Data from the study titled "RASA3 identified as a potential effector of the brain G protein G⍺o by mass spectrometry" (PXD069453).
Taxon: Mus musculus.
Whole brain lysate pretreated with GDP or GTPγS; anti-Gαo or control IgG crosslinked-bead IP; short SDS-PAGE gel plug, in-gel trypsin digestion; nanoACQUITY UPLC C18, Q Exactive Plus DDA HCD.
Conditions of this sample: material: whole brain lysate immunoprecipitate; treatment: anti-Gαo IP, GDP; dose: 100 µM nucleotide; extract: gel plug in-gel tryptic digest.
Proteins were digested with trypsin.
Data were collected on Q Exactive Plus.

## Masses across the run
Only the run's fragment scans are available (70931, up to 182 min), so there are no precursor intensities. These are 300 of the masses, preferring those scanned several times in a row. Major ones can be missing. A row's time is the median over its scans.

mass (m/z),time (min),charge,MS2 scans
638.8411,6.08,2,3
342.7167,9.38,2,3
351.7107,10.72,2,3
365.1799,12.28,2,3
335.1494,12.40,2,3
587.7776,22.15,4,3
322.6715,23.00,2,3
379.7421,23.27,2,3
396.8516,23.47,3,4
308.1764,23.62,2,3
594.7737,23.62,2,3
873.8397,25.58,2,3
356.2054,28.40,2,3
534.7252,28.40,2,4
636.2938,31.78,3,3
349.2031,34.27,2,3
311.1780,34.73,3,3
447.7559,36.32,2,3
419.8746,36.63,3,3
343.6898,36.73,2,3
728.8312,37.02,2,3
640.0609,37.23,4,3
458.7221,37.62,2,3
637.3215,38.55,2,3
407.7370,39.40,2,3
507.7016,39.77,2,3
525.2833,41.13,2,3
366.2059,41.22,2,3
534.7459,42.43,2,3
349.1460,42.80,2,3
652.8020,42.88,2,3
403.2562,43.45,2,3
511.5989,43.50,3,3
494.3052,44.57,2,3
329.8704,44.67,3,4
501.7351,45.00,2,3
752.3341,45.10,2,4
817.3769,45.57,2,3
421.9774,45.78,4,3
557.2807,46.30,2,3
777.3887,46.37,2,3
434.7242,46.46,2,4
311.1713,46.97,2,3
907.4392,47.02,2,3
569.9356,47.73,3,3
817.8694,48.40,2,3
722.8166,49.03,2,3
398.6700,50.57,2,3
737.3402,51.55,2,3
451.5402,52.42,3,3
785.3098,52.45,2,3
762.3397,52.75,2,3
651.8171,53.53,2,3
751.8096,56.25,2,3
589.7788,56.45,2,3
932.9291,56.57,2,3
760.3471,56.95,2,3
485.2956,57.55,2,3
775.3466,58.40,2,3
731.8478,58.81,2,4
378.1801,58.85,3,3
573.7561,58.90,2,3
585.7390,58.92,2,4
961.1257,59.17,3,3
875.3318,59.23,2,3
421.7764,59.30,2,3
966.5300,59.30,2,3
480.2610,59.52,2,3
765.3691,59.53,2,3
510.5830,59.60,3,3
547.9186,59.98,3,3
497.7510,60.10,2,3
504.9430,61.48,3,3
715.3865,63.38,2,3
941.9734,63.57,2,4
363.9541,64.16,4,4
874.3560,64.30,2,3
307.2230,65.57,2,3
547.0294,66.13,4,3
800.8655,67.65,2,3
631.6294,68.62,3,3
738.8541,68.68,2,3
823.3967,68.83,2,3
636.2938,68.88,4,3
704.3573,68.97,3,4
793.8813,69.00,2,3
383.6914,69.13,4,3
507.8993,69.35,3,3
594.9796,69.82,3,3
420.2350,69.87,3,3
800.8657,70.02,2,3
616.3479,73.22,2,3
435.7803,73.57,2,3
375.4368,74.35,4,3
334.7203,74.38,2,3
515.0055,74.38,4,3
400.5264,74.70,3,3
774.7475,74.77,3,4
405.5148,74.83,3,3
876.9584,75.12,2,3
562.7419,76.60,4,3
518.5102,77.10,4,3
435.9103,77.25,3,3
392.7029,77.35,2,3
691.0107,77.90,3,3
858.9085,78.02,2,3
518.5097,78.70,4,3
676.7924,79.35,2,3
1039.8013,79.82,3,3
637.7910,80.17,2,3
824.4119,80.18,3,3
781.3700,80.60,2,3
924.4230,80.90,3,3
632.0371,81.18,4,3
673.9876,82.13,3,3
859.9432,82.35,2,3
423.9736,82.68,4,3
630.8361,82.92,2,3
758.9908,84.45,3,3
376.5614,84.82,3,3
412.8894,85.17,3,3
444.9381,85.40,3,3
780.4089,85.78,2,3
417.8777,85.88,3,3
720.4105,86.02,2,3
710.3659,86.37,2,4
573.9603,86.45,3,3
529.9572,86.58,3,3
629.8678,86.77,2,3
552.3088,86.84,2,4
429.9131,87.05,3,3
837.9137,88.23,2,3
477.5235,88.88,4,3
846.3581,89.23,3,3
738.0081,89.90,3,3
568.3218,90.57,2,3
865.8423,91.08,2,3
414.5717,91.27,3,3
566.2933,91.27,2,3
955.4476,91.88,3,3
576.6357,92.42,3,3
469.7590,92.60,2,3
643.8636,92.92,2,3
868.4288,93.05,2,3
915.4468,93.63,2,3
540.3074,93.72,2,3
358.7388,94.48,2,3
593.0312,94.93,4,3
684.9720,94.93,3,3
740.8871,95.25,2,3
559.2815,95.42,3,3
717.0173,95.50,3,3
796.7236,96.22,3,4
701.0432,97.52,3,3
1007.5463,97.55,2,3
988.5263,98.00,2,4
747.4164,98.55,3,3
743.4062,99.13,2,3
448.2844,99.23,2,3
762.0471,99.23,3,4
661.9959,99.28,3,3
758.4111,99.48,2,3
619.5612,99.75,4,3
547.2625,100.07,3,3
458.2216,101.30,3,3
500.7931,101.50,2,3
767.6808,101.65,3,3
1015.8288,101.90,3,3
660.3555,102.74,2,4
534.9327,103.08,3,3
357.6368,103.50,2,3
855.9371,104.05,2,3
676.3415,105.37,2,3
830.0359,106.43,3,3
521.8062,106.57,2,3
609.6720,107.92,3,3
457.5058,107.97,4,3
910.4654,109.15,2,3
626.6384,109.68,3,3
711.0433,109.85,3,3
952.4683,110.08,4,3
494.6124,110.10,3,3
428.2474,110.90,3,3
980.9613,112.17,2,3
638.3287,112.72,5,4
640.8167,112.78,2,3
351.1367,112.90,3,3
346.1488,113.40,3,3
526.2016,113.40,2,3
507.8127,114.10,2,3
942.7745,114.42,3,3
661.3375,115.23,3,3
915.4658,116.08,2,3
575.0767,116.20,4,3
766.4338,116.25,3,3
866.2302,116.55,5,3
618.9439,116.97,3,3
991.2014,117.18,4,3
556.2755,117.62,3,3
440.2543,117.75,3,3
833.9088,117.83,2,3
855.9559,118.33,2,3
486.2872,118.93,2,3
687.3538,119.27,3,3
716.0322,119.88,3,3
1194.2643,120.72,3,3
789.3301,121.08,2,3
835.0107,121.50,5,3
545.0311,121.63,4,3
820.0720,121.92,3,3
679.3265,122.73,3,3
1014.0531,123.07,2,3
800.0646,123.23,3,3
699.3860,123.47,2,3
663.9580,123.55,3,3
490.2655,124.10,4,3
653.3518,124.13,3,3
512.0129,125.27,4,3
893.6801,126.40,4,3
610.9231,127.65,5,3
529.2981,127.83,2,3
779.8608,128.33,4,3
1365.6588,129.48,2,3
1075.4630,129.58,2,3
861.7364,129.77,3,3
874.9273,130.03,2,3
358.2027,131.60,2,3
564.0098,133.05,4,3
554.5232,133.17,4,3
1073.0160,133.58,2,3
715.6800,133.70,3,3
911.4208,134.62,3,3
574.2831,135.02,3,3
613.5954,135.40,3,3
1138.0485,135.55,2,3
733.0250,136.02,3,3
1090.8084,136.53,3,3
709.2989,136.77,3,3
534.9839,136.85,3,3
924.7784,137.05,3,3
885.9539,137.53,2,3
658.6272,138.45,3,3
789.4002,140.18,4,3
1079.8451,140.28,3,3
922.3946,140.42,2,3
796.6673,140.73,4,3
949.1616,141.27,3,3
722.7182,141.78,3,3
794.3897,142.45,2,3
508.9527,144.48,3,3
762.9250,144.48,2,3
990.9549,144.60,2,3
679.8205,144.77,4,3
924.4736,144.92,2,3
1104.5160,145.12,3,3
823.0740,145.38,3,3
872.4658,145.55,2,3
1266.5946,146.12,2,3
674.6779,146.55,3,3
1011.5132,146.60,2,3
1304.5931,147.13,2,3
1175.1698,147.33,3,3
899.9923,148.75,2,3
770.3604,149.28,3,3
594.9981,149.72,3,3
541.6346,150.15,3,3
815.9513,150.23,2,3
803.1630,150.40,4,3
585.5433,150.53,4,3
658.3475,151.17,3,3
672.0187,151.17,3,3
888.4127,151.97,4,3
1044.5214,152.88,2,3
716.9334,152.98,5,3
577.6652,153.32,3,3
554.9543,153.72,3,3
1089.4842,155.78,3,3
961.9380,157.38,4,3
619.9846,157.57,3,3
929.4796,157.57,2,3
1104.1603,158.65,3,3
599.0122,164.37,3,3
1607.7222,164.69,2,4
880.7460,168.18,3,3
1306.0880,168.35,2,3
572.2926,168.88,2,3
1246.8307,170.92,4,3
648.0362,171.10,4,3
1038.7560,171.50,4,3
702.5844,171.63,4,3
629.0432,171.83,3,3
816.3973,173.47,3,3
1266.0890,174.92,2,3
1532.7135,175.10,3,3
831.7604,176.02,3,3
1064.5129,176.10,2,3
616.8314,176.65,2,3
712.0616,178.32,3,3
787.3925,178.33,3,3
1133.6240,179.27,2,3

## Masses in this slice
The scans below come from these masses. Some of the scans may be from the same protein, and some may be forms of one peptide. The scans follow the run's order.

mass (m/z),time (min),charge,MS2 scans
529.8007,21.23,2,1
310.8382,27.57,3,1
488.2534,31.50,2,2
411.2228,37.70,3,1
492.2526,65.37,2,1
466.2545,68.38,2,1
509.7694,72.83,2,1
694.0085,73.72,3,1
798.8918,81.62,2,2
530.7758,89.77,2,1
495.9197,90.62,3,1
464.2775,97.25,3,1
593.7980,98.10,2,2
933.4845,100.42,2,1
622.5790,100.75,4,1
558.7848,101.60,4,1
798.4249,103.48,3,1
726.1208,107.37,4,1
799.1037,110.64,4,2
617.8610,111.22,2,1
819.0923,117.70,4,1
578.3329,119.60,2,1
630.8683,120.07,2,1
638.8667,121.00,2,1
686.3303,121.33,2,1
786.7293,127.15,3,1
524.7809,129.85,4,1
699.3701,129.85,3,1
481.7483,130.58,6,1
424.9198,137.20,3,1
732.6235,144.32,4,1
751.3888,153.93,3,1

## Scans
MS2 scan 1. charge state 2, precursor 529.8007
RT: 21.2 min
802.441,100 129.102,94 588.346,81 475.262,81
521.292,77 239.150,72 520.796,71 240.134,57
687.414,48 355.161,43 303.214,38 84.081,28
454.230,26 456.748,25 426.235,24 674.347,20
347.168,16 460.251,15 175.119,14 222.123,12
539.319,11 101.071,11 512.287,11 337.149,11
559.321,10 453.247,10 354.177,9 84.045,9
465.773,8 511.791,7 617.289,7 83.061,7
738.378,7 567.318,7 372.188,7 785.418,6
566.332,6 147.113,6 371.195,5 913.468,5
Rank 1: QKDVLGDRK (0.99)
Source protein: Unconventional myosin-Va (Myo5a, Q99104)
What each peak is: 147.113 = y1, 303.214 = y2, 475.262 = y4, 588.346 = y5, 687.414 = y6, 802.441 = y7, 465.773 = y8^2+, 372.188 = b3, 456.748 = b8^2+, 129.102 = y1-H2O, 785.418 = y7-NH3, 239.150 = b2-H2O, 240.134 = b2-NH3, 354.177 = b3-H2O, 355.161 = b3-NH3, 453.247 = b4-H2O, 454.230 = b4-NH3, 566.332 = b5-H2O, 567.318 = b5-NH3, 738.378 = b7-H2O, 101.071 = a1, 520.796 = p-H2O^2+, 521.292 = p-NH3^2+, 84.045 = immonium Q-NH3, 84.081 = immonium K-NH3

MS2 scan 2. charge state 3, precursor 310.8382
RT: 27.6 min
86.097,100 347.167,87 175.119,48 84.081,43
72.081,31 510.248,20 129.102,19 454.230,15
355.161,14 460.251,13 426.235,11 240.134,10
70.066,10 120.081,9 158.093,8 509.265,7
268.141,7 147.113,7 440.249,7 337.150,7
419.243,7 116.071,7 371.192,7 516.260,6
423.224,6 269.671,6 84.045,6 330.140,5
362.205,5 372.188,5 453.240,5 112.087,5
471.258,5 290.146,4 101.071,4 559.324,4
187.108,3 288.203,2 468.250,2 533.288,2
Relative to scan 1, the neutral mass is about 128.09 Da lighter. Recurring here: that scan's b3. Shifted by that mass: scan 1's y2 to 175.119 (y1 here), y4 to 347.167 (y3 here), y5 to 460.251 (y4 here), y6 to 559.324 (y5 here).
Rank 1: QKDVLGDR (0.99)
Source protein: Unconventional myosin-Va (Myo5a, Q99104)
What each peak is: 175.119 = y1, 290.146 = y2, 347.167 = y3, 460.251 = y4, 559.324 = y5, 372.188 = b3, 471.258 = b4, 158.093 = y1-NH3, 330.140 = y3-NH3, 240.134 = b2-NH3, 355.161 = b3-NH3, 454.230 = b4-NH3, 101.071 = a1, 72.081 = immonium V, 84.045 = immonium Q-NH3, 84.081 = immonium K-NH3, 86.097 = immonium L/I, 112.087 = immonium R-NH3

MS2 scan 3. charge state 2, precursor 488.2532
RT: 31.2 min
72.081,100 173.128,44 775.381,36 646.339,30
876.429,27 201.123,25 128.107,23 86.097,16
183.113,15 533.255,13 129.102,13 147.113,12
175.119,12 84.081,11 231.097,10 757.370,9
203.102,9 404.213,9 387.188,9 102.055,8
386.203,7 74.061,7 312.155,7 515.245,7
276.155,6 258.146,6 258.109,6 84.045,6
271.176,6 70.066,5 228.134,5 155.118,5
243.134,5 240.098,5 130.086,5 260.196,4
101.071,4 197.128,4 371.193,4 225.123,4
Rank 1: VTELEQEK (0.99)
Source protein: Unconventional myosin-Va (Myo5a, Q99104)
What each peak is: 147.113 = y1, 276.155 = y2, 404.213 = y3, 533.255 = y4, 646.339 = y5, 775.381 = y6, 876.429 = y7, 201.123 = b2, 129.102 = y1-H2O, 130.086 = y1-NH3, 258.146 = y2-H2O, 386.203 = y3-H2O, 387.188 = y3-NH3, 515.245 = y4-H2O, 757.370 = y6-H2O, 183.113 = b2-H2O, 312.155 = b3-H2O, 173.128 = a2, 203.102 = internal-TE-CO, 225.123 = internal-EL-H2O, 231.097 = internal-TE, 240.098 = internal-EQ-H2O, 243.134 = internal-EL, 258.109 = internal-EQ, 371.193 = internal-LEQ, 72.081 = immonium V, 74.061 = immonium T, 84.045 = immonium E-H2O, 84.081 = immonium K-NH3, 86.097 = immonium L/I, 101.071 = immonium Q, 102.055 = immonium E

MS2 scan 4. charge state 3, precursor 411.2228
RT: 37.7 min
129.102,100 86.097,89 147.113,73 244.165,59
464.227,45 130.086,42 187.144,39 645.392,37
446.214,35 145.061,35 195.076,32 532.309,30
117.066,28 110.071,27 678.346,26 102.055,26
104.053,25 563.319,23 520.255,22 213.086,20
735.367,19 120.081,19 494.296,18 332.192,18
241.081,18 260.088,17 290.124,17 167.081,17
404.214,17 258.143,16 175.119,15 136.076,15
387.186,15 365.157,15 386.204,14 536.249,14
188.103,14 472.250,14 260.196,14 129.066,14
Rank 1: EENTLLKQEK (0.90)
Source protein: Unconventional myosin-Va (Myo5a, Q99104)
What each peak is: 147.113 = y1, 404.214 = y3, 532.309 = y4, 645.392 = y5, 129.102 = y1-H2O, 130.086 = y1-NH3, 258.143 = y2-H2O, 386.204 = y3-H2O, 387.186 = y3-NH3, 241.081 = b2-H2O, 102.055 = a1, 86.097 = immonium L/I
Further peaks fit a co-eluting peptide: SGDATFPK (2+, m/z 411.70): 145.061 = b2, 244.165 = y2, 260.088 = b3, 563.319 = y5, 678.346 = y6, 735.367 = y7

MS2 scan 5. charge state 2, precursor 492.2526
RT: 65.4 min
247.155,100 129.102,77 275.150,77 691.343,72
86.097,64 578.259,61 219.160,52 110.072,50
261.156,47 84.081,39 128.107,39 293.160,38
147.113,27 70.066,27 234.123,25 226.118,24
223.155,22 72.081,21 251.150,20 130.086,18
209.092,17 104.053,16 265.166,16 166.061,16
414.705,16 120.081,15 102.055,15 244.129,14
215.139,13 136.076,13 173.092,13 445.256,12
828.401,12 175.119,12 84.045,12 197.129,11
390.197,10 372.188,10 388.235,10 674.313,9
Rank 1: (+42.01)-LHIGMENK (0.90)
Source protein: Unconventional myosin-Va (Myo5a, Q99104)
What each peak is: 147.113 = y1, 261.156 = y2, 390.197 = y3, 578.259 = y5, 691.343 = y6, 828.401 = y7, 414.705 = y7^2+, 293.160 = b2, 129.102 = y1-H2O, 130.086 = y1-NH3, 244.129 = y2-NH3, 372.188 = y3-H2O, 674.313 = y6-NH3, 275.150 = b2-H2O, 388.235 = b3-H2O, 445.256 = b4-H2O, 128.107 = a1, 265.166 = a2, 223.155 = internal-HI-CO, 251.150 = internal-HI, 84.045 = immonium E-H2O, 84.081 = immonium K-NH3, 86.097 = immonium L/I, 102.055 = immonium E, 104.053 = immonium M, 110.072 = immonium H

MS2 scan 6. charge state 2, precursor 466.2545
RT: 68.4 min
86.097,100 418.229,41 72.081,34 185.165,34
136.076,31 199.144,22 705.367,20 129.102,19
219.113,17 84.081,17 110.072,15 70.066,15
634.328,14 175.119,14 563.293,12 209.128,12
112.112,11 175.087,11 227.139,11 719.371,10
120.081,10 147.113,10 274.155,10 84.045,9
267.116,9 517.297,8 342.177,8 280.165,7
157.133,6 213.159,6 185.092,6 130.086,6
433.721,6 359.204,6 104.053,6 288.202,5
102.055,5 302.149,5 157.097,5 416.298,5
Rank 1: (+26.02)-ISAAGFPSR (0.85)
Source protein: Unconventional myosin-Va (Myo5a, Q99104)
What each peak is: 175.119 = y1, 359.204 = y3, 563.293 = y5, 634.328 = y6, 705.367 = y7, 227.139 = b2, 342.177 = y3-NH3, 209.128 = b2-H2O, 280.165 = b3-H2O, 112.112 = a1, 199.144 = a2, 157.097 = internal-PS-CO, 185.092 = internal-PS, 302.149 = internal-GFP, 70.066 = immonium P, 86.097 = immonium L/I, 120.081 = immonium F

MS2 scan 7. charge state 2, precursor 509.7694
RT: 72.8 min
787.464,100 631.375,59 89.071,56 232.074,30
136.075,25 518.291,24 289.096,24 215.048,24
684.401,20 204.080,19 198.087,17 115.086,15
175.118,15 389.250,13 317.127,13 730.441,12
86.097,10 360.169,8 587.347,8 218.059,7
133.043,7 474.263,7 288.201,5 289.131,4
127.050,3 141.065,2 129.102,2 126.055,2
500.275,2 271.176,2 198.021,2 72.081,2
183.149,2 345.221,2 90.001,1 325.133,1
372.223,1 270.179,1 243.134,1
Rank 1: AC(+57.02)GVLETIR (0.99)
Source protein: Unconventional myosin-Va (Myo5a, Q99104) (or a close relative)
What each peak is: 175.118 = y1, 288.201 = y2, 389.250 = y3, 518.291 = y4, 631.375 = y5, 730.441 = y6, 787.464 = y7, 232.074 = b2, 289.096 = b3, 271.176 = y2-NH3, 372.223 = y3-NH3, 204.080 = a2, 218.059 = internal-C(+57.02)G, 243.134 = internal-LE, 270.179 = internal-GVL, 317.127 = internal-C(+57.02)GV, 72.081 = immonium V, 86.097 = immonium L/I, 133.043 = immonium C(cam)

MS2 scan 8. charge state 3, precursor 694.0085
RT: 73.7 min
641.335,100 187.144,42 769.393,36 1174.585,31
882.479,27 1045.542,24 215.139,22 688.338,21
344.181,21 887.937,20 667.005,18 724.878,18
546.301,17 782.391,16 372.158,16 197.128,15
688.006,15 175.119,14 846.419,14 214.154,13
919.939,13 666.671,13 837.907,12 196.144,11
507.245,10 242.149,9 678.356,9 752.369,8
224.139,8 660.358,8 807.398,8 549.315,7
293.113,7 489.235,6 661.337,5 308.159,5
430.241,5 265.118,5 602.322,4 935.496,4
Rank 1: QLM(+15.99)QDELDRKEEQVFR (0.99)
Source protein: Unconventional myosin-Va (Myo5a, Q99104)
What each peak is: 175.119 = y1, 549.315 = y4, 678.356 = y5, 807.398 = y6, 935.496 = y7, 546.301 = y8^2+, 660.358 = y10^2+, 724.878 = y11^2+, 782.391 = y12^2+, 846.419 = y13^2+, 919.939 = y14^2+, 242.149 = b2, 837.907 = y13-NH3^2+, 887.937 = y14-CH4SO^2+, 224.139 = b2-H2O, 372.158 = b3-NH3, 214.154 = a2, 688.006 = p-H2O^3+, 688.338 = p-NH3^3+

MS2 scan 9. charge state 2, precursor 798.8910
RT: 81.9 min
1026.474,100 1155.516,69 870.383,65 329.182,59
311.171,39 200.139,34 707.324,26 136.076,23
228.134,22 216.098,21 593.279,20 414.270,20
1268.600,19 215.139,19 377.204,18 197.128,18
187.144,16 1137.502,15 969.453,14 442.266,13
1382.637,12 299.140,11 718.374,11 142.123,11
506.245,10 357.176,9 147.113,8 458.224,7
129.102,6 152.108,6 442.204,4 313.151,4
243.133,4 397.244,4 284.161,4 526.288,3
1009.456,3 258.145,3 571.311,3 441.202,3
Rank 1: LTNLEGVYNSETEK (0.99)
Source protein: Unconventional myosin-Va (Myo5a, Q99104)
What each peak is: 147.113 = y1, 377.204 = y3, 506.245 = y4, 593.279 = y5, 707.324 = y6, 870.383 = y7, 969.453 = y8, 1026.474 = y9, 1155.516 = y10, 1268.600 = y11, 1382.637 = y12, 215.139 = b2, 329.182 = b3, 442.266 = b4, 571.311 = b5, 129.102 = y1-H2O, 258.145 = y2-H2O, 1009.456 = y9-NH3, 1137.502 = y10-H2O, 197.128 = b2-H2O, 311.171 = b3-H2O, 187.144 = a2, 414.270 = a4, 200.139 = internal-NL-CO, 216.098 = internal-TN, 228.134 = internal-NL, 243.133 = internal-LE, 357.176 = internal-NLE, 458.224 = internal-TNLE, 136.076 = immonium Y

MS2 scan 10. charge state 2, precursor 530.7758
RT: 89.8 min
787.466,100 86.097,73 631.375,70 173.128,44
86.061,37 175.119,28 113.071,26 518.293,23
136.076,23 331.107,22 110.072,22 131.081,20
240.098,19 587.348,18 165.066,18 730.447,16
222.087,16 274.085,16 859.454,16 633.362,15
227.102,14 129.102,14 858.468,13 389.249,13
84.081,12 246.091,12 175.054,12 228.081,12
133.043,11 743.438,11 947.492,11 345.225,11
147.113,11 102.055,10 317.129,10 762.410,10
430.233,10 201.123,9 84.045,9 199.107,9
Relative to scan 7, this peptide measures about 42.01 Da heavier. Recurring here: scan 7's y1, y3, y4, y5, y6 and y7. Moved by the same mass: scan 7's b2 to 274.085, b3 to 331.107.
Rank 1: (+42.01)-AC(+57.02)GVLETIR (0.85)
Source protein: Unconventional myosin-Va (Myo5a, Q99104) (or a close relative)
What each peak is: 175.119 = y1, 389.249 = y3, 518.293 = y4, 631.375 = y5, 730.447 = y6, 787.466 = y7, 947.492 = y8, 274.085 = b2, 331.107 = b3, 86.061 = a1, 246.091 = a2, 317.129 = internal-C(+57.02)GV, 84.045 = immonium E-H2O, 86.097 = immonium L/I, 102.055 = immonium E, 133.043 = immonium C(cam)

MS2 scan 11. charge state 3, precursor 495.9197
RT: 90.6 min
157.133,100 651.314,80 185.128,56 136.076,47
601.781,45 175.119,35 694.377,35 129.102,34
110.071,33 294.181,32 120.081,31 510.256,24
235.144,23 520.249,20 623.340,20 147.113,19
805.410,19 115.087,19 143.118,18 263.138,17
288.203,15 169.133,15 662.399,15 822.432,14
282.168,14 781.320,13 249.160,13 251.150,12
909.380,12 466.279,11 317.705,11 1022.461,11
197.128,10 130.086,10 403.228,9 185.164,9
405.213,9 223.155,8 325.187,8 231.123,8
Rank 1: AIVYLQC(+57.02)C(+57.02)FRR (0.90)
Source protein: Unconventional myosin-Va (Myo5a, Q99104)
What each peak is: 175.119 = y1, 520.249 = y7^2+, 601.781 = y8^2+, 651.314 = y9^2+, 185.128 = b2, 781.320 = y5-NH3, 909.380 = y6-NH3, 1022.461 = y7-NH3, 157.133 = a2, 235.144 = internal-VY-CO, 263.138 = internal-VY, 405.213 = internal-YLQ, 120.081 = immonium F, 136.076 = immonium Y

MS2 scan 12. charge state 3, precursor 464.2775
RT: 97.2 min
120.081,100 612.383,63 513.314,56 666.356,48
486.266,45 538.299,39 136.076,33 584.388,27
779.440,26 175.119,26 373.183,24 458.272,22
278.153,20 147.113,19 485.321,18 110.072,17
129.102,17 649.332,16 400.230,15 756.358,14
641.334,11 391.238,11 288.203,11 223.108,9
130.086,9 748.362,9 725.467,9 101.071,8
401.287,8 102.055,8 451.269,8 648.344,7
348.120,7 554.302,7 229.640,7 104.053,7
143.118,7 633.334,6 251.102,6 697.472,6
Rank 1: RAATIVIQSYLR (0.99)
Source protein: Unconventional myosin-Va (Myo5a, Q99104)
What each peak is: 175.119 = y1, 288.203 = y2, 451.269 = y3, 538.299 = y4, 666.356 = y5, 779.440 = y6, 400.230 = b4, 513.314 = b5, 612.383 = b6, 725.467 = b7, 648.344 = y5-H2O, 649.332 = y5-NH3, 485.321 = a5, 584.388 = a6, 697.472 = a7, 458.272 = p-H2O^3+, 223.108 = internal-SY-CO, 251.102 = internal-SY, 101.071 = immonium Q, 136.076 = immonium Y

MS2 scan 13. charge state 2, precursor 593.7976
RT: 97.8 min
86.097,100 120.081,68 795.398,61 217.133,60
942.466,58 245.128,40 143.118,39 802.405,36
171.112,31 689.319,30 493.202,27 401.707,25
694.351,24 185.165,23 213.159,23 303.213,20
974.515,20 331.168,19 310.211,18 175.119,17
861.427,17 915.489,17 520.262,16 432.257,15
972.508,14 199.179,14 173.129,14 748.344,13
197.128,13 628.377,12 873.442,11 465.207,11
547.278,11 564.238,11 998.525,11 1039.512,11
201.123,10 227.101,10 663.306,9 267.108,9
Rank 1: FPFTFDEKR (0.99)
Source protein: Unconventional myosin-Va (Myo5a, Q99104)
What each peak is: 175.119 = y1, 303.213 = y2, 432.257 = y3, 547.278 = y4, 694.351 = y5, 795.398 = y6, 942.466 = y7, 1039.512 = y8, 520.262 = y8^2+, 245.128 = b2, 217.133 = a2, 120.081 = immonium F

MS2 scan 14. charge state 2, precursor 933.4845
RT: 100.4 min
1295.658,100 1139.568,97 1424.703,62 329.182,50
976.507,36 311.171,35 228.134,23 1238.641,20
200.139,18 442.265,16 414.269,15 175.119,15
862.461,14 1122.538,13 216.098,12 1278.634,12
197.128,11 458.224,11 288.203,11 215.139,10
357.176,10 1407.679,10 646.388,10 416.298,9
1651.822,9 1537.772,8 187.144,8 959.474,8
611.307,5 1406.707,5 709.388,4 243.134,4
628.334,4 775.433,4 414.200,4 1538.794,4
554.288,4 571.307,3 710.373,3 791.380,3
Relative to scan 9, this peptide measures about 269.19 Da heavier. Shared peaks include that scan's b2, b3, b4 and b5. Moved by the same mass: scan 9's y1 to 416.298 (y3 here), y3 to 646.388 (y5 here), y4 to 775.433 (y6 here), y5 to 862.461 (y7 here), y6 to 976.507 (y8 here).
Rank 1: LTNLEGVYNSETEKLR (0.99)
Source protein: Unconventional myosin-Va (Myo5a, Q99104)
What each peak is: 175.119 = y1, 288.203 = y2, 416.298 = y3, 646.388 = y5, 775.433 = y6, 862.461 = y7, 976.507 = y8, 1139.568 = y9, 1238.641 = y10, 1295.658 = y11, 1424.703 = y12, 1537.772 = y13, 1651.822 = y14, 215.139 = b2, 329.182 = b3, 442.265 = b4, 571.307 = b5, 628.334 = b6, 959.474 = y8-NH3, 1122.538 = y9-NH3, 1278.634 = y11-NH3, 1407.679 = y12-NH3, 197.128 = b2-H2O, 311.171 = b3-H2O, 554.288 = b5-NH3, 611.307 = b6-NH3, 709.388 = b7-H2O, 710.373 = b7-NH3, 187.144 = a2, 414.269 = a4, 200.139 = internal-NL-CO, 216.098 = internal-TN, 228.134 = internal-NL, 243.134 = internal-LE, 357.176 = internal-NLE, 414.200 = internal-NLEG, 458.224 = internal-TNLE

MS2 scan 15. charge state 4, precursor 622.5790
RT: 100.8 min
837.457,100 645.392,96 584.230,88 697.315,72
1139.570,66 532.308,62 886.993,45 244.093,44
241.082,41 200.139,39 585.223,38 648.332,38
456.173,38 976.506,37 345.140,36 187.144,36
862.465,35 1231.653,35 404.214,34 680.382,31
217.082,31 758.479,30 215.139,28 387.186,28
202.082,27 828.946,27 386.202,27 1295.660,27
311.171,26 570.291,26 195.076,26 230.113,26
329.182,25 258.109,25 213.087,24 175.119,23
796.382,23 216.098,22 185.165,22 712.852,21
Compared with scan 4, the neutral mass is about 1255.64 Da heavier. Shared peaks include that scan's y3, y4 and y5.
Rank 1: QETDQLVSNLKEENTLLKQEK (0.90)
Source protein: Unconventional myosin-Va (Myo5a, Q99104)
What each peak is: 404.214 = y3, 532.308 = y4, 645.392 = y5, 758.479 = y6, 1231.653 = y10, 680.382 = y11^2+, 837.457 = y14^2+, 886.993 = y15^2+, 258.109 = b2, 386.202 = y3-H2O, 387.186 = y3-NH3, 828.946 = y14-NH3^2+, 241.082 = b2-NH3, 456.173 = b4-H2O, 584.230 = b5-H2O, 697.315 = b6-H2O, 796.382 = b7-H2O, 230.113 = a2, 187.144 = internal-TL-CO, 202.082 = internal-SN, 215.139 = internal-TL, 216.098 = internal-NT, 217.082 = internal-TD, 244.093 = internal-DQ, 311.171 = internal-NTL-H2O, 329.182 = internal-NTL, 345.140 = internal-TDQ

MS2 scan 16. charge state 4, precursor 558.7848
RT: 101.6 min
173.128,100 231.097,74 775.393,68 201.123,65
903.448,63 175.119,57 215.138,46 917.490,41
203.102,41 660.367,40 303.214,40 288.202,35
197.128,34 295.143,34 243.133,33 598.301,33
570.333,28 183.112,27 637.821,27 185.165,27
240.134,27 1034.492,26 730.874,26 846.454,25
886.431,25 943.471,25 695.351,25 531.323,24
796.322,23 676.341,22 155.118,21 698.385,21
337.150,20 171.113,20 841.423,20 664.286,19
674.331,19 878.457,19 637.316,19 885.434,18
Rank 1: VTELEQEKQLMQDELDRK (0.90)
Source protein: Unconventional myosin-Va (Myo5a, Q99104)
What each peak is: 303.214 = y2, 531.323 = y4, 660.367 = y5, 775.393 = y6, 903.448 = y7, 1034.492 = y8, 201.123 = b2, 885.434 = y7-H2O, 886.431 = y7-NH3, 943.471 = y15-NH3^2+, 183.112 = b2-H2O, 173.128 = a2

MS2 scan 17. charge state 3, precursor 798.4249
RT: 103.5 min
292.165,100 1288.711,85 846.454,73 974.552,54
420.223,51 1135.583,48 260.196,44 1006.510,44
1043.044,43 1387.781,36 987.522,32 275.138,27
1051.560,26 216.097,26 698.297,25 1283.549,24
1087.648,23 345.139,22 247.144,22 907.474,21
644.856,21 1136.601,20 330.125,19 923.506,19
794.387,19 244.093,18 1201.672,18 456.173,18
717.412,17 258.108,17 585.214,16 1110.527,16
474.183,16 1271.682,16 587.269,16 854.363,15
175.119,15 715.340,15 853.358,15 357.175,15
Rank 1: YKQETDQLVSNLKEENTLLK (0.99)
Source protein: Unconventional myosin-Va (Myo5a, Q99104)
What each peak is: 260.196 = y2, 717.412 = y6, 846.454 = y7, 974.552 = y8, 1087.648 = y9, 1201.672 = y10, 1288.711 = y11, 644.856 = y11^2+, 1387.781 = y12, 987.522 = y17^2+, 1051.560 = y18^2+, 292.165 = b2, 420.223 = b3, 275.138 = b4^2+, 1271.682 = y11-NH3, 1043.044 = y18-NH3^2+, 216.097 = internal-NT, 244.093 = internal-DQ, 258.108 = internal-QE, 345.139 = internal-TDQ, 357.175 = internal-DQL, 474.183 = internal-QETD

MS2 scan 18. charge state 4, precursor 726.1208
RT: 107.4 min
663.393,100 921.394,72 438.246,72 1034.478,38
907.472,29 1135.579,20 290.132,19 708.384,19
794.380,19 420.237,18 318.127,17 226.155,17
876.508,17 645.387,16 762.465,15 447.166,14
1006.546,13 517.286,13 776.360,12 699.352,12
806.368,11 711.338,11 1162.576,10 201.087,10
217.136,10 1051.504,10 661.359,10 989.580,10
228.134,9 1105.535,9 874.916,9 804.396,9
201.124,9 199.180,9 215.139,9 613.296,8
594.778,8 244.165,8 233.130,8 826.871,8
Rank 1: LEERYDDLKEEMTLM(+15.99)LNVPKPGHK (0.85)
Source protein: Unconventional myosin-Va (Myo5a, Q99104)
What each peak is: 438.246 = y4, 663.393 = y6, 762.465 = y7, 876.508 = y8, 989.580 = y9, 806.368 = b6, 921.394 = b7, 1034.478 = b8, 1162.576 = b9, 776.360 = b12^2+, 826.871 = b13^2+, 420.237 = y4-H2O, 874.916 = b14-NH3^2+, 215.139 = a2, 226.155 = internal-PK, 228.134 = internal-LN, 517.286 = internal-PKPGH

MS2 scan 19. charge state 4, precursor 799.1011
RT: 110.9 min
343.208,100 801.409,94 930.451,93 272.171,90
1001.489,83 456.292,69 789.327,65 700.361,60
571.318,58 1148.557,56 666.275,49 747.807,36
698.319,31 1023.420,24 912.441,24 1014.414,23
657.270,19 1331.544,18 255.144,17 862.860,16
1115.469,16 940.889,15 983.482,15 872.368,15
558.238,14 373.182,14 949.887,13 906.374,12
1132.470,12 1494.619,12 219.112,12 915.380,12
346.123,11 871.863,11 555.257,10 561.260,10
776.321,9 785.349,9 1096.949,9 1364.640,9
Rank 1: RTDSTHSSNESEYTFSSEFAETEDIAPR (0.99)
Source protein: Unconventional myosin-Va (Myo5a, Q99104)
What each peak is: 272.171 = y2, 343.208 = y3, 456.292 = y4, 571.318 = y5, 700.361 = y6, 801.409 = y7, 930.451 = y8, 1001.489 = y9, 1148.557 = y10, 1364.640 = y12, 373.182 = b3, 561.260 = b5, 698.319 = b6, 785.349 = b7, 1115.469 = b10, 558.238 = b10^2+, 1331.544 = b12, 666.275 = b12^2+, 1494.619 = b13, 747.807 = b13^2+, 871.863 = b15^2+, 915.380 = b16^2+, 1023.420 = b18^2+, 1096.949 = b19^2+, 1132.470 = b20^2+, 255.144 = y2-NH3, 912.441 = y8-H2O, 983.482 = y9-H2O, 657.270 = b12-H2O^2+, 789.327 = b14-H2O^2+, 862.860 = b15-H2O^2+, 906.374 = b16-H2O^2+, 949.887 = b17-H2O^2+, 1014.414 = b18-H2O^2+, 219.112 = internal-FA, 346.123 = internal-ESE, 872.368 = b15^2+ M+1

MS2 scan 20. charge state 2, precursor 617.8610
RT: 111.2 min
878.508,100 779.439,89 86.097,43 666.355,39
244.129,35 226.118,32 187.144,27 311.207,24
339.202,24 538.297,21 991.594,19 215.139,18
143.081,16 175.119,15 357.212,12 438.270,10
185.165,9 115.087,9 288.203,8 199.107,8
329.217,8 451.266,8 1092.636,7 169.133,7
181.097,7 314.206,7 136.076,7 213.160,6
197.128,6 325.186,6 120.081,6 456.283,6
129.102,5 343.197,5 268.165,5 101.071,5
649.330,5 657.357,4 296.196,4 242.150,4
Compared with scan 12, this peptide measures about 156.10 Da lighter. The peaks in common include scan 12's y1, y2, y3, y4, y5 and y6. Shifted by that mass: that scan's b4 to 244.129 (b3 here), b5 to 357.212 (b4 here), b6 to 456.283 (b5 here).
Rank 1: AATIVIQSYLR (0.99)
Source protein: Unconventional myosin-Va (Myo5a, Q99104)
What each peak is: 175.119 = y1, 288.203 = y2, 451.266 = y3, 538.297 = y4, 666.355 = y5, 779.439 = y6, 878.508 = y7, 991.594 = y8, 1092.636 = y9, 143.081 = b2, 244.129 = b3, 357.212 = b4, 456.283 = b5, 649.330 = y5-NH3, 226.118 = b3-H2O, 339.202 = b4-H2O, 438.270 = b5-H2O, 115.087 = a2, 329.217 = a4, 185.165 = internal-IV-CO, 187.144 = internal-TI-CO, 197.128 = internal-TI-H2O, 213.160 = internal-IV, 215.139 = internal-TI, 242.150 = internal-IQ, 296.196 = internal-TIV-H2O, 314.206 = internal-TIV, 86.097 = immonium L/I, 101.071 = immonium Q, 136.076 = immonium Y

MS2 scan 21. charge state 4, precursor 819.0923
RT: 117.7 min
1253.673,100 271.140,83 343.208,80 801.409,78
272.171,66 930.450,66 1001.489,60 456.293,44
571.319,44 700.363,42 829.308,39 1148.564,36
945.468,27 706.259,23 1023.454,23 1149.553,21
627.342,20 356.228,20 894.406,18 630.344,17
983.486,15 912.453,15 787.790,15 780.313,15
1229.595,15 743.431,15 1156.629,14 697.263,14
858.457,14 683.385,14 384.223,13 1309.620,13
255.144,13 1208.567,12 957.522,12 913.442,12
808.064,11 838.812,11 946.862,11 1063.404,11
Rank 1: RTDSTHS(+79.97)SNESEYTFSSEFAETEDIAPR (0.20) or RTDSTHSS(+79.97)NESEYTFSSEFAETEDIAPR (0.20) or RTDS(+79.97)THSSNESEYTFSSEFAETEDIAPR (0.20) or RTDSTHSSNES(+79.97)EYTFSSEFAETEDIAPR (0.10)
Too few site-determining ions to place the modification firmly.
Source protein: Unconventional myosin-Va (Myo5a, Q99104), if the peptide is right
What each peak is, taking the likeliest candidate: 272.171 = y2, 343.208 = y3, 456.293 = y4, 571.319 = y5, 700.363 = y6, 801.409 = y7, 930.450 = y8, 1001.489 = y9, 1148.564 = y10, 706.259 = b12^2+, 787.790 = b13^2+, 1063.404 = b18^2+, 255.144 = y2-NH3, 983.486 = y9-H2O, 829.308 = b14-H2O^2+

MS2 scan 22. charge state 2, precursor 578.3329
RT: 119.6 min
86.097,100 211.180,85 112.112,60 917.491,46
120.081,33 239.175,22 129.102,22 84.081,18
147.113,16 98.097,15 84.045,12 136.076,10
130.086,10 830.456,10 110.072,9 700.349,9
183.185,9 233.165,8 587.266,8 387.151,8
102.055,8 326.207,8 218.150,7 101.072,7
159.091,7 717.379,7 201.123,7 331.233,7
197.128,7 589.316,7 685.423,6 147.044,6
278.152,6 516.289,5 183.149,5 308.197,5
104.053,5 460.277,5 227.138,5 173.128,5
Rank 1: (+26.02)-VLSLQEEIAK (0.75)
Source protein: Unconventional myosin-Va (Myo5a, Q99104), if the peptide is right
What each peak is: 147.113 = y1, 218.150 = y2, 331.233 = y3, 460.277 = y4, 589.316 = y5, 717.379 = y6, 830.456 = y7, 917.491 = y8, 239.175 = b2, 326.207 = b3, 129.102 = y1-H2O, 130.086 = y1-NH3, 201.123 = y2-NH3, 700.349 = y6-NH3, 308.197 = b3-H2O, 98.097 = a1, 211.180 = a2, 387.151 = internal-QEE, 84.045 = immonium E-H2O, 84.081 = immonium K-NH3, 86.097 = immonium L/I, 101.072 = immonium Q, 102.055 = immonium E

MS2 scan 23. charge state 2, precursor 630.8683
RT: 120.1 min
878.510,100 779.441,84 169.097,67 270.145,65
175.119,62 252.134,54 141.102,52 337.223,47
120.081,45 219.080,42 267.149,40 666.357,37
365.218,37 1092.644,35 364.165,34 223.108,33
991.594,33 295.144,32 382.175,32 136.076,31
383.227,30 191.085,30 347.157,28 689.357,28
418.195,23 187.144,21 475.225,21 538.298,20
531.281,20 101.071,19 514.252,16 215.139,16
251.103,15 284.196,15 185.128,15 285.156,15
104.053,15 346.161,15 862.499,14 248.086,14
Against scan 20, this peptide measures about 26.01 Da heavier. Shared peaks include that scan's y1, y4, y5, y6, y7, y8 and y9. Moved by the same mass: that scan's b2 to 169.097, b3 to 270.145, b4 to 383.227.
Rank 1: (+26.02)-AATIVIQSYLR (0.85)
Source protein: Unconventional myosin-Va (Myo5a, Q99104)
What each peak is: 175.119 = y1, 538.298 = y4, 666.357 = y5, 779.441 = y6, 878.510 = y7, 991.594 = y8, 1092.644 = y9, 169.097 = b2, 270.145 = b3, 383.227 = b4, 252.134 = b3-H2O, 365.218 = b4-H2O, 141.102 = a2, 187.144 = internal-TI-CO, 215.139 = internal-TI, 223.108 = internal-SY-CO, 251.103 = internal-SY, 101.071 = immonium Q, 136.076 = immonium Y

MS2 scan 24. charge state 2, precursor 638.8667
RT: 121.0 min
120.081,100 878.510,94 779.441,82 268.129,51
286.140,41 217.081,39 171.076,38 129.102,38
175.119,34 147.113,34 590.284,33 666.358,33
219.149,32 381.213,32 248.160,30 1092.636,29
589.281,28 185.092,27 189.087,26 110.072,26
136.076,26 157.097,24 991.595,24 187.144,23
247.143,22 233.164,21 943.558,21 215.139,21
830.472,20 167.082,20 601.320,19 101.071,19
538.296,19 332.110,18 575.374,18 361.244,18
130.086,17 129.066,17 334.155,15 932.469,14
Compared with scan 20, this peptide measures about 42.01 Da heavier. Recurring here: that scan's y1, y4, y5, y6, y7, y8 and y9. Moved by the same mass: that scan's b2 to 185.092, b3 to 286.140.
Rank 1: (+42.01)-AATIVIQSYLR (0.80)
Source protein: Unconventional myosin-Va (Myo5a, Q99104), if the peptide is right
What each peak is: 175.119 = y1, 538.296 = y4, 666.358 = y5, 779.441 = y6, 878.510 = y7, 991.595 = y8, 1092.636 = y9, 185.092 = b2, 286.140 = b3, 167.082 = b2-H2O, 268.129 = b3-H2O, 381.213 = b4-H2O, 157.097 = a2, 187.144 = internal-TI-CO, 215.139 = internal-TI, 101.071 = immonium Q, 136.076 = immonium Y

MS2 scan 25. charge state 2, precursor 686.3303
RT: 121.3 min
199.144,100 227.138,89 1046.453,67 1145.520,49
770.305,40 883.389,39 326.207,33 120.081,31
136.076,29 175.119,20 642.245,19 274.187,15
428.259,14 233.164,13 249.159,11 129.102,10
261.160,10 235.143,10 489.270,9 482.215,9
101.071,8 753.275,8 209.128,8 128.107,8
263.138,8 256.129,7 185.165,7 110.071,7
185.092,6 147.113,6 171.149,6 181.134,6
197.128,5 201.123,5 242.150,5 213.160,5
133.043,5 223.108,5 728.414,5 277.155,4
Rank 1: (+42.01)-AIVYLQC(+57.02)C(+57.02)FR (0.80)
Source protein: Unconventional myosin-Va (Myo5a, Q99104), if the peptide is right
What each peak is: 175.119 = y1, 482.215 = y3, 642.245 = y4, 770.305 = y5, 883.389 = y6, 1046.453 = y7, 1145.520 = y8, 227.138 = b2, 326.207 = b3, 489.270 = b4, 753.275 = y5-NH3, 209.128 = b2-H2O, 199.144 = a2, 185.165 = internal-IV-CO, 213.160 = internal-IV, 235.143 = internal-VY-CO, 242.150 = internal-LQ, 249.159 = internal-YL-CO, 263.138 = internal-VY, 277.155 = internal-YL, 101.071 = immonium Q, 120.081 = immonium F, 133.043 = immonium C(cam), 136.076 = immonium Y

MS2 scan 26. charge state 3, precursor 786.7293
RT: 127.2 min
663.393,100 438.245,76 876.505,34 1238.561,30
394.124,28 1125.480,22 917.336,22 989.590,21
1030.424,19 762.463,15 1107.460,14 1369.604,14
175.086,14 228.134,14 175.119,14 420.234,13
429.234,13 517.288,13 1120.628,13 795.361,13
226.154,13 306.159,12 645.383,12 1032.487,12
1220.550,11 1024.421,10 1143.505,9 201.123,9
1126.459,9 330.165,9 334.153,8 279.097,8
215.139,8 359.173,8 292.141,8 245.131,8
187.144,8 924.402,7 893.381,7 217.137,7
Compared with scan 18, the neutral mass is about 543.29 Da lighter. Shared peaks include scan 18's y4, y6, y7, y8 and y9.
Rank 1: YDDLKEEMTLMLNVPKPGHK (0.99)
Source protein: Unconventional myosin-Va (Myo5a, Q99104)
What each peak is: 438.245 = y4, 663.393 = y6, 762.463 = y7, 876.505 = y8, 989.590 = y9, 1120.628 = y10, 279.097 = b2, 394.124 = b3, 893.381 = b7, 1024.421 = b8, 1125.480 = b9, 1238.561 = b10, 1369.604 = b11, 420.234 = y4-H2O, 1107.460 = b9-H2O, 1220.550 = b10-H2O, 187.144 = internal-TL-CO, 215.139 = internal-TL, 217.137 = internal-LM-CO, 226.154 = internal-PK, 228.134 = internal-LN, 245.131 = internal-LM, 292.141 = internal-PGH, 359.173 = internal-MLN, 517.288 = internal-PKPGH

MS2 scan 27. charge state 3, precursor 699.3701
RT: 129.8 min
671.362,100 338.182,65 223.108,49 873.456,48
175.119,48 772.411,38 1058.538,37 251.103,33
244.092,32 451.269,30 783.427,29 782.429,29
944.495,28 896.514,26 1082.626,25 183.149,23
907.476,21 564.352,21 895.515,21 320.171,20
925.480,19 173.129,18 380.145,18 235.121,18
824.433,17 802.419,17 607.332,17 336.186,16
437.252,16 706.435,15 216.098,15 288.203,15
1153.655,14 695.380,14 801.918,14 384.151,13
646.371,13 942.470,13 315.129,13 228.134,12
Rank 1: SLHLLMETLNATTPHYVR (0.99)
Source protein: Unconventional myosin-Va (Myo5a, Q99104)
What each peak is: 175.119 = y1, 437.252 = y3, 671.362 = y5, 336.186 = y5^2+, 772.411 = y6, 873.456 = y7, 944.495 = y8, 1058.538 = y9, 338.182 = b3, 451.269 = b4, 564.352 = b5, 824.433 = b7, 925.480 = b8, 320.171 = b3-H2O, 907.476 = b8-H2O, 173.129 = a2, 228.134 = internal-LN, 235.121 = internal-PH

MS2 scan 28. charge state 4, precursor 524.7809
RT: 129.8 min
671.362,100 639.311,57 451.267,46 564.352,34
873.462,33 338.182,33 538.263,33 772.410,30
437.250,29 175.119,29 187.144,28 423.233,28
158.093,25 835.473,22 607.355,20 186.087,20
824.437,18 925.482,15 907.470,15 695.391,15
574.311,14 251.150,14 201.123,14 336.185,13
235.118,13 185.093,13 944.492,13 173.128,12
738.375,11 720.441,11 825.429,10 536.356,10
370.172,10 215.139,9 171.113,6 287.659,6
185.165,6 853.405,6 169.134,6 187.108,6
The same neutral mass as scan 27, in a different charge state and at about the same time. Shared peaks include that scan's b8, y1, y3, y5, y5^2+, y6, y7 and y8.
Rank 1: SLHLLMETLNATTPHYVR (0.99)
Source protein: Unconventional myosin-Va (Myo5a, Q99104)
What each peak is: 175.119 = y1, 437.250 = y3, 574.311 = y4, 287.659 = y4^2+, 671.362 = y5, 336.185 = y5^2+, 772.410 = y6, 873.462 = y7, 944.492 = y8, 201.123 = b2, 338.182 = b3, 451.267 = b4, 564.352 = b5, 695.391 = b6, 824.437 = b7, 925.482 = b8, 158.093 = y1-NH3, 907.470 = b8-H2O, 173.128 = a2, 536.356 = a5, 186.087 = internal-NA, 187.144 = internal-TL-CO, 215.139 = internal-TL, 235.118 = internal-PH, 251.150 = internal-LH

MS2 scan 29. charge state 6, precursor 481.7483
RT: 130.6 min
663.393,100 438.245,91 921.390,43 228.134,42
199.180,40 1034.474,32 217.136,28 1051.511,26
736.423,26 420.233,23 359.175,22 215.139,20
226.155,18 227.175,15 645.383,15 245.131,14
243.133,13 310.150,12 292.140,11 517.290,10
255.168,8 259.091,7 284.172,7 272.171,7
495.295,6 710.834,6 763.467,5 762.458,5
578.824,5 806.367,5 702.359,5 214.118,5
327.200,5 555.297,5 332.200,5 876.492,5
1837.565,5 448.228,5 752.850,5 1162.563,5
Relative to scan 18, this peptide measures about 16.01 Da lighter. Shared peaks include scan 18's b6, b7, b8, b9, y4, y6, y7 and y8.
Rank 1: LEERYDDLKEEMTLMLNVPKPGHK (0.99)
Source protein: Unconventional myosin-Va (Myo5a, Q99104)
What each peak is: 284.172 = y2, 438.245 = y4, 663.393 = y6, 332.200 = y6^2+, 762.458 = y7, 876.492 = y8, 495.295 = y9^2+, 243.133 = b2, 806.367 = b6, 921.390 = b7, 1034.474 = b8, 1162.563 = b9, 710.834 = b11^2+, 420.233 = y4-H2O, 215.139 = a2, 214.118 = internal-NV, 217.136 = internal-LM-CO, 226.155 = internal-PK, 228.134 = internal-LN, 245.131 = internal-LM, 259.091 = internal-EE, 292.140 = internal-PGH, 327.200 = internal-LNV, 359.175 = internal-MLN, 517.290 = internal-PKPGH

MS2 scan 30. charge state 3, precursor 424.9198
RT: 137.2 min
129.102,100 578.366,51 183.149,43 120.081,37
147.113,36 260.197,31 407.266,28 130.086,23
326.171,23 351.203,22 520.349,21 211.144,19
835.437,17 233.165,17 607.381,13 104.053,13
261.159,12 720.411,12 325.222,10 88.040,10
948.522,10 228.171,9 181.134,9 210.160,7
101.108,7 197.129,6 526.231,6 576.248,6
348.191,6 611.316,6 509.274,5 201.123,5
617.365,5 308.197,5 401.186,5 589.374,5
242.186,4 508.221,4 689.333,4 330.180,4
Rank 1: KVPLD(-18.01)MSLFLK (0.50) or KVPLDMS(-18.01)LFLK (0.35)
Too few site-determining ions to place the modification firmly.
Source protein: Unconventional myosin-Va (Myo5a, Q99104)
What each peak is, taking the likeliest candidate: 147.113 = y1, 260.197 = y2, 407.266 = y3, 520.349 = y4, 607.381 = y5, 835.437 = y7, 948.522 = y8, 228.171 = b2, 325.222 = b3, 129.102 = y1-H2O, 130.086 = y1-NH3, 242.186 = y2-H2O, 589.374 = y5-H2O, 720.411 = y6-H2O, 210.160 = b2-H2O, 211.144 = b2-NH3, 308.197 = b3-NH3, 101.108 = a1, 197.129 = internal-VP, 201.123 = internal-SL, 233.165 = internal-LF-CO, 261.159 = internal-LF, 330.180 = internal-SLF-H2O, 348.191 = internal-SLF, 526.231 = internal-PLD(-18.01)MS, 104.053 = immonium M, 120.081 = immonium F

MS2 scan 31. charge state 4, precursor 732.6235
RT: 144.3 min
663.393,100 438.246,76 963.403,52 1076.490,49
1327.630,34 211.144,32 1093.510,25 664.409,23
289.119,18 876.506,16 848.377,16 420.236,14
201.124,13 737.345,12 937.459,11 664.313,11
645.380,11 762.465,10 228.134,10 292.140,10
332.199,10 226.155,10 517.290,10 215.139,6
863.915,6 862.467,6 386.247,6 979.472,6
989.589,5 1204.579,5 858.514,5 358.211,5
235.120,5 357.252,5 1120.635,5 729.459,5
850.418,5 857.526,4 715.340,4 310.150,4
Rank 1: (+42.01)-LEERYDDLKEEMTLMLNVPKPGHK (0.35)
Source protein: Unconventional myosin-Va (Myo5a, Q99104), if the peptide is right
What each peak is: 438.246 = y4, 663.393 = y6, 332.199 = y6^2+, 762.465 = y7, 876.506 = y8, 989.589 = y9, 1120.635 = y10, 848.377 = b6, 963.403 = b7, 1076.490 = b8, 1204.579 = b9, 420.236 = y4-H2O, 715.340 = b5-H2O, 215.139 = internal-TL, 226.155 = internal-PK, 228.134 = internal-LN, 292.140 = internal-PGH, 517.290 = internal-PKPGH

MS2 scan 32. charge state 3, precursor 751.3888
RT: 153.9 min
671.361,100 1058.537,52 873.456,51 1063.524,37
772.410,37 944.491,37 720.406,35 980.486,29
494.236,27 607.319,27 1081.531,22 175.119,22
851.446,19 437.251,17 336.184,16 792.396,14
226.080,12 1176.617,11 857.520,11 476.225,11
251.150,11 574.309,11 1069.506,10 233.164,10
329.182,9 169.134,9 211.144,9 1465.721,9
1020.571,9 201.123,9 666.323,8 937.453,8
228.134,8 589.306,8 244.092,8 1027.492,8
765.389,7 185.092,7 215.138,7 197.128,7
Against scan 28, this peptide measures about 156.05 Da heavier. Shared peaks include scan 28's y1, y3, y4, y5, y5^2+, y6, y7 and y8. Moved by the same mass: scan 28's b3 to 494.236 (b4 here), b4 to 607.319 (b5 here), b5 to 720.406 (b6 here), b6 to 851.446 (b7 here), b7 to 980.486 (b8 here).
Rank 1: (+42.01)-NSLHLLMETLNATTPHYVR (0.85)
Source protein: Unconventional myosin-Va (Myo5a, Q99104)
What each peak is: 175.119 = y1, 437.251 = y3, 574.309 = y4, 671.361 = y5, 336.184 = y5^2+, 772.410 = y6, 873.456 = y7, 944.491 = y8, 1058.537 = y9, 244.092 = b2, 494.236 = b4, 607.319 = b5, 720.406 = b6, 851.446 = b7, 980.486 = b8, 1081.531 = b9, 226.080 = b2-H2O, 476.225 = b4-H2O, 589.306 = b5-H2O, 1063.524 = b9-H2O, 1176.617 = b10-H2O, 329.182 = a3, 197.128 = internal-TL-H2O, 201.123 = internal-SL, 215.138 = internal-TL, 228.134 = internal-LN, 251.150 = internal-LH

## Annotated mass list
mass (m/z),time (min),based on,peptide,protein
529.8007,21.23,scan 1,QKDVLGDRK,Myo5a
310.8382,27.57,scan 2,QKDVLGDR,Myo5a
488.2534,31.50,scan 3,VTELEQEK,Myo5a
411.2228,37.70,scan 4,EENTLLKQEK,Myo5a
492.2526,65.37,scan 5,(+42.01)-LHIGMENK,Myo5a
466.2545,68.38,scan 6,(+26.02)-ISAAGFPSR,Myo5a
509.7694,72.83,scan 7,AC(+57.02)GVLETIR,Myo5a (or a close relative)
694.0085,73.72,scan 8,QLM(+15.99)QDELDRKEEQVFR,Myo5a
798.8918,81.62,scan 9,LTNLEGVYNSETEK,Myo5a
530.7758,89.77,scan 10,(+42.01)-AC(+57.02)GVLETIR,Myo5a (or a close relative)
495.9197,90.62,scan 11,AIVYLQC(+57.02)C(+57.02)FRR,Myo5a
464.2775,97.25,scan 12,RAATIVIQSYLR,Myo5a
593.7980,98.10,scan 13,FPFTFDEKR,Myo5a
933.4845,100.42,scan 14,LTNLEGVYNSETEKLR,Myo5a
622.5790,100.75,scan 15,QETDQLVSNLKEENTLLKQEK,Myo5a
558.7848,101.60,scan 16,VTELEQEKQLMQDELDRK,Myo5a
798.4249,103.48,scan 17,YKQETDQLVSNLKEENTLLK,Myo5a
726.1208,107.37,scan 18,LEERYDDLKEEMTLM(+15.99)LNVPKPGHK,Myo5a
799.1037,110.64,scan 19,RTDSTHSSNESEYTFSSEFAETEDIAPR,Myo5a
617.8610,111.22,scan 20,AATIVIQSYLR,Myo5a
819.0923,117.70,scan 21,RTDSTHS(+79.97)SNESEYTFSSEFAETEDIAPR (only a guess),"Myo5a, if the peptide is right"
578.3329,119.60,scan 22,(+26.02)-VLSLQEEIAK (uncertain),"Myo5a, if the peptide is right"
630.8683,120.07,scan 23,(+26.02)-AATIVIQSYLR,Myo5a
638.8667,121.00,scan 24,(+42.01)-AATIVIQSYLR (uncertain),"Myo5a, if the peptide is right"
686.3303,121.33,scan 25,(+42.01)-AIVYLQC(+57.02)C(+57.02)FR (uncertain),"Myo5a, if the peptide is right"
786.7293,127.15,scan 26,YDDLKEEMTLMLNVPKPGHK,Myo5a
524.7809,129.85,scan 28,SLHLLMETLNATTPHYVR,Myo5a
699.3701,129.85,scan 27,SLHLLMETLNATTPHYVR,Myo5a
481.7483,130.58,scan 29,LEERYDDLKEEMTLMLNVPKPGHK,Myo5a
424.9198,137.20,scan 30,KVPLD(-18.01)MSLFLK (site uncertain),Myo5a
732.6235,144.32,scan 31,(+42.01)-LEERYDDLKEEMTLMLNVPKPGHK (only a guess),"Myo5a, if the peptide is right"
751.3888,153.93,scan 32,(+42.01)-NSLHLLMETLNATTPHYVR,Myo5a

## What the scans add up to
- Scans 1, 2, 3, 4, 5, 6, 7, 8, 9, 10, 11, 12, 13, 14, 15, 16, 17, 18, 19, 20, 23, 26, 27, 28, 29, 30 and 32: 23 peptides of Unconventional myosin-Va (Myo5a, Q99104). These scans cover residues 641-659, 668-676, 683-700, 716-724, 838-849, 888-898, 921-928, 950-965, 1016-1038, 1088-1139, 1147-1157 and 1162-1185 of its 1853 residues. 1 of the peptides could also come from a close relative. Scans 21, 22, 24, 25 and 31 may belong here too.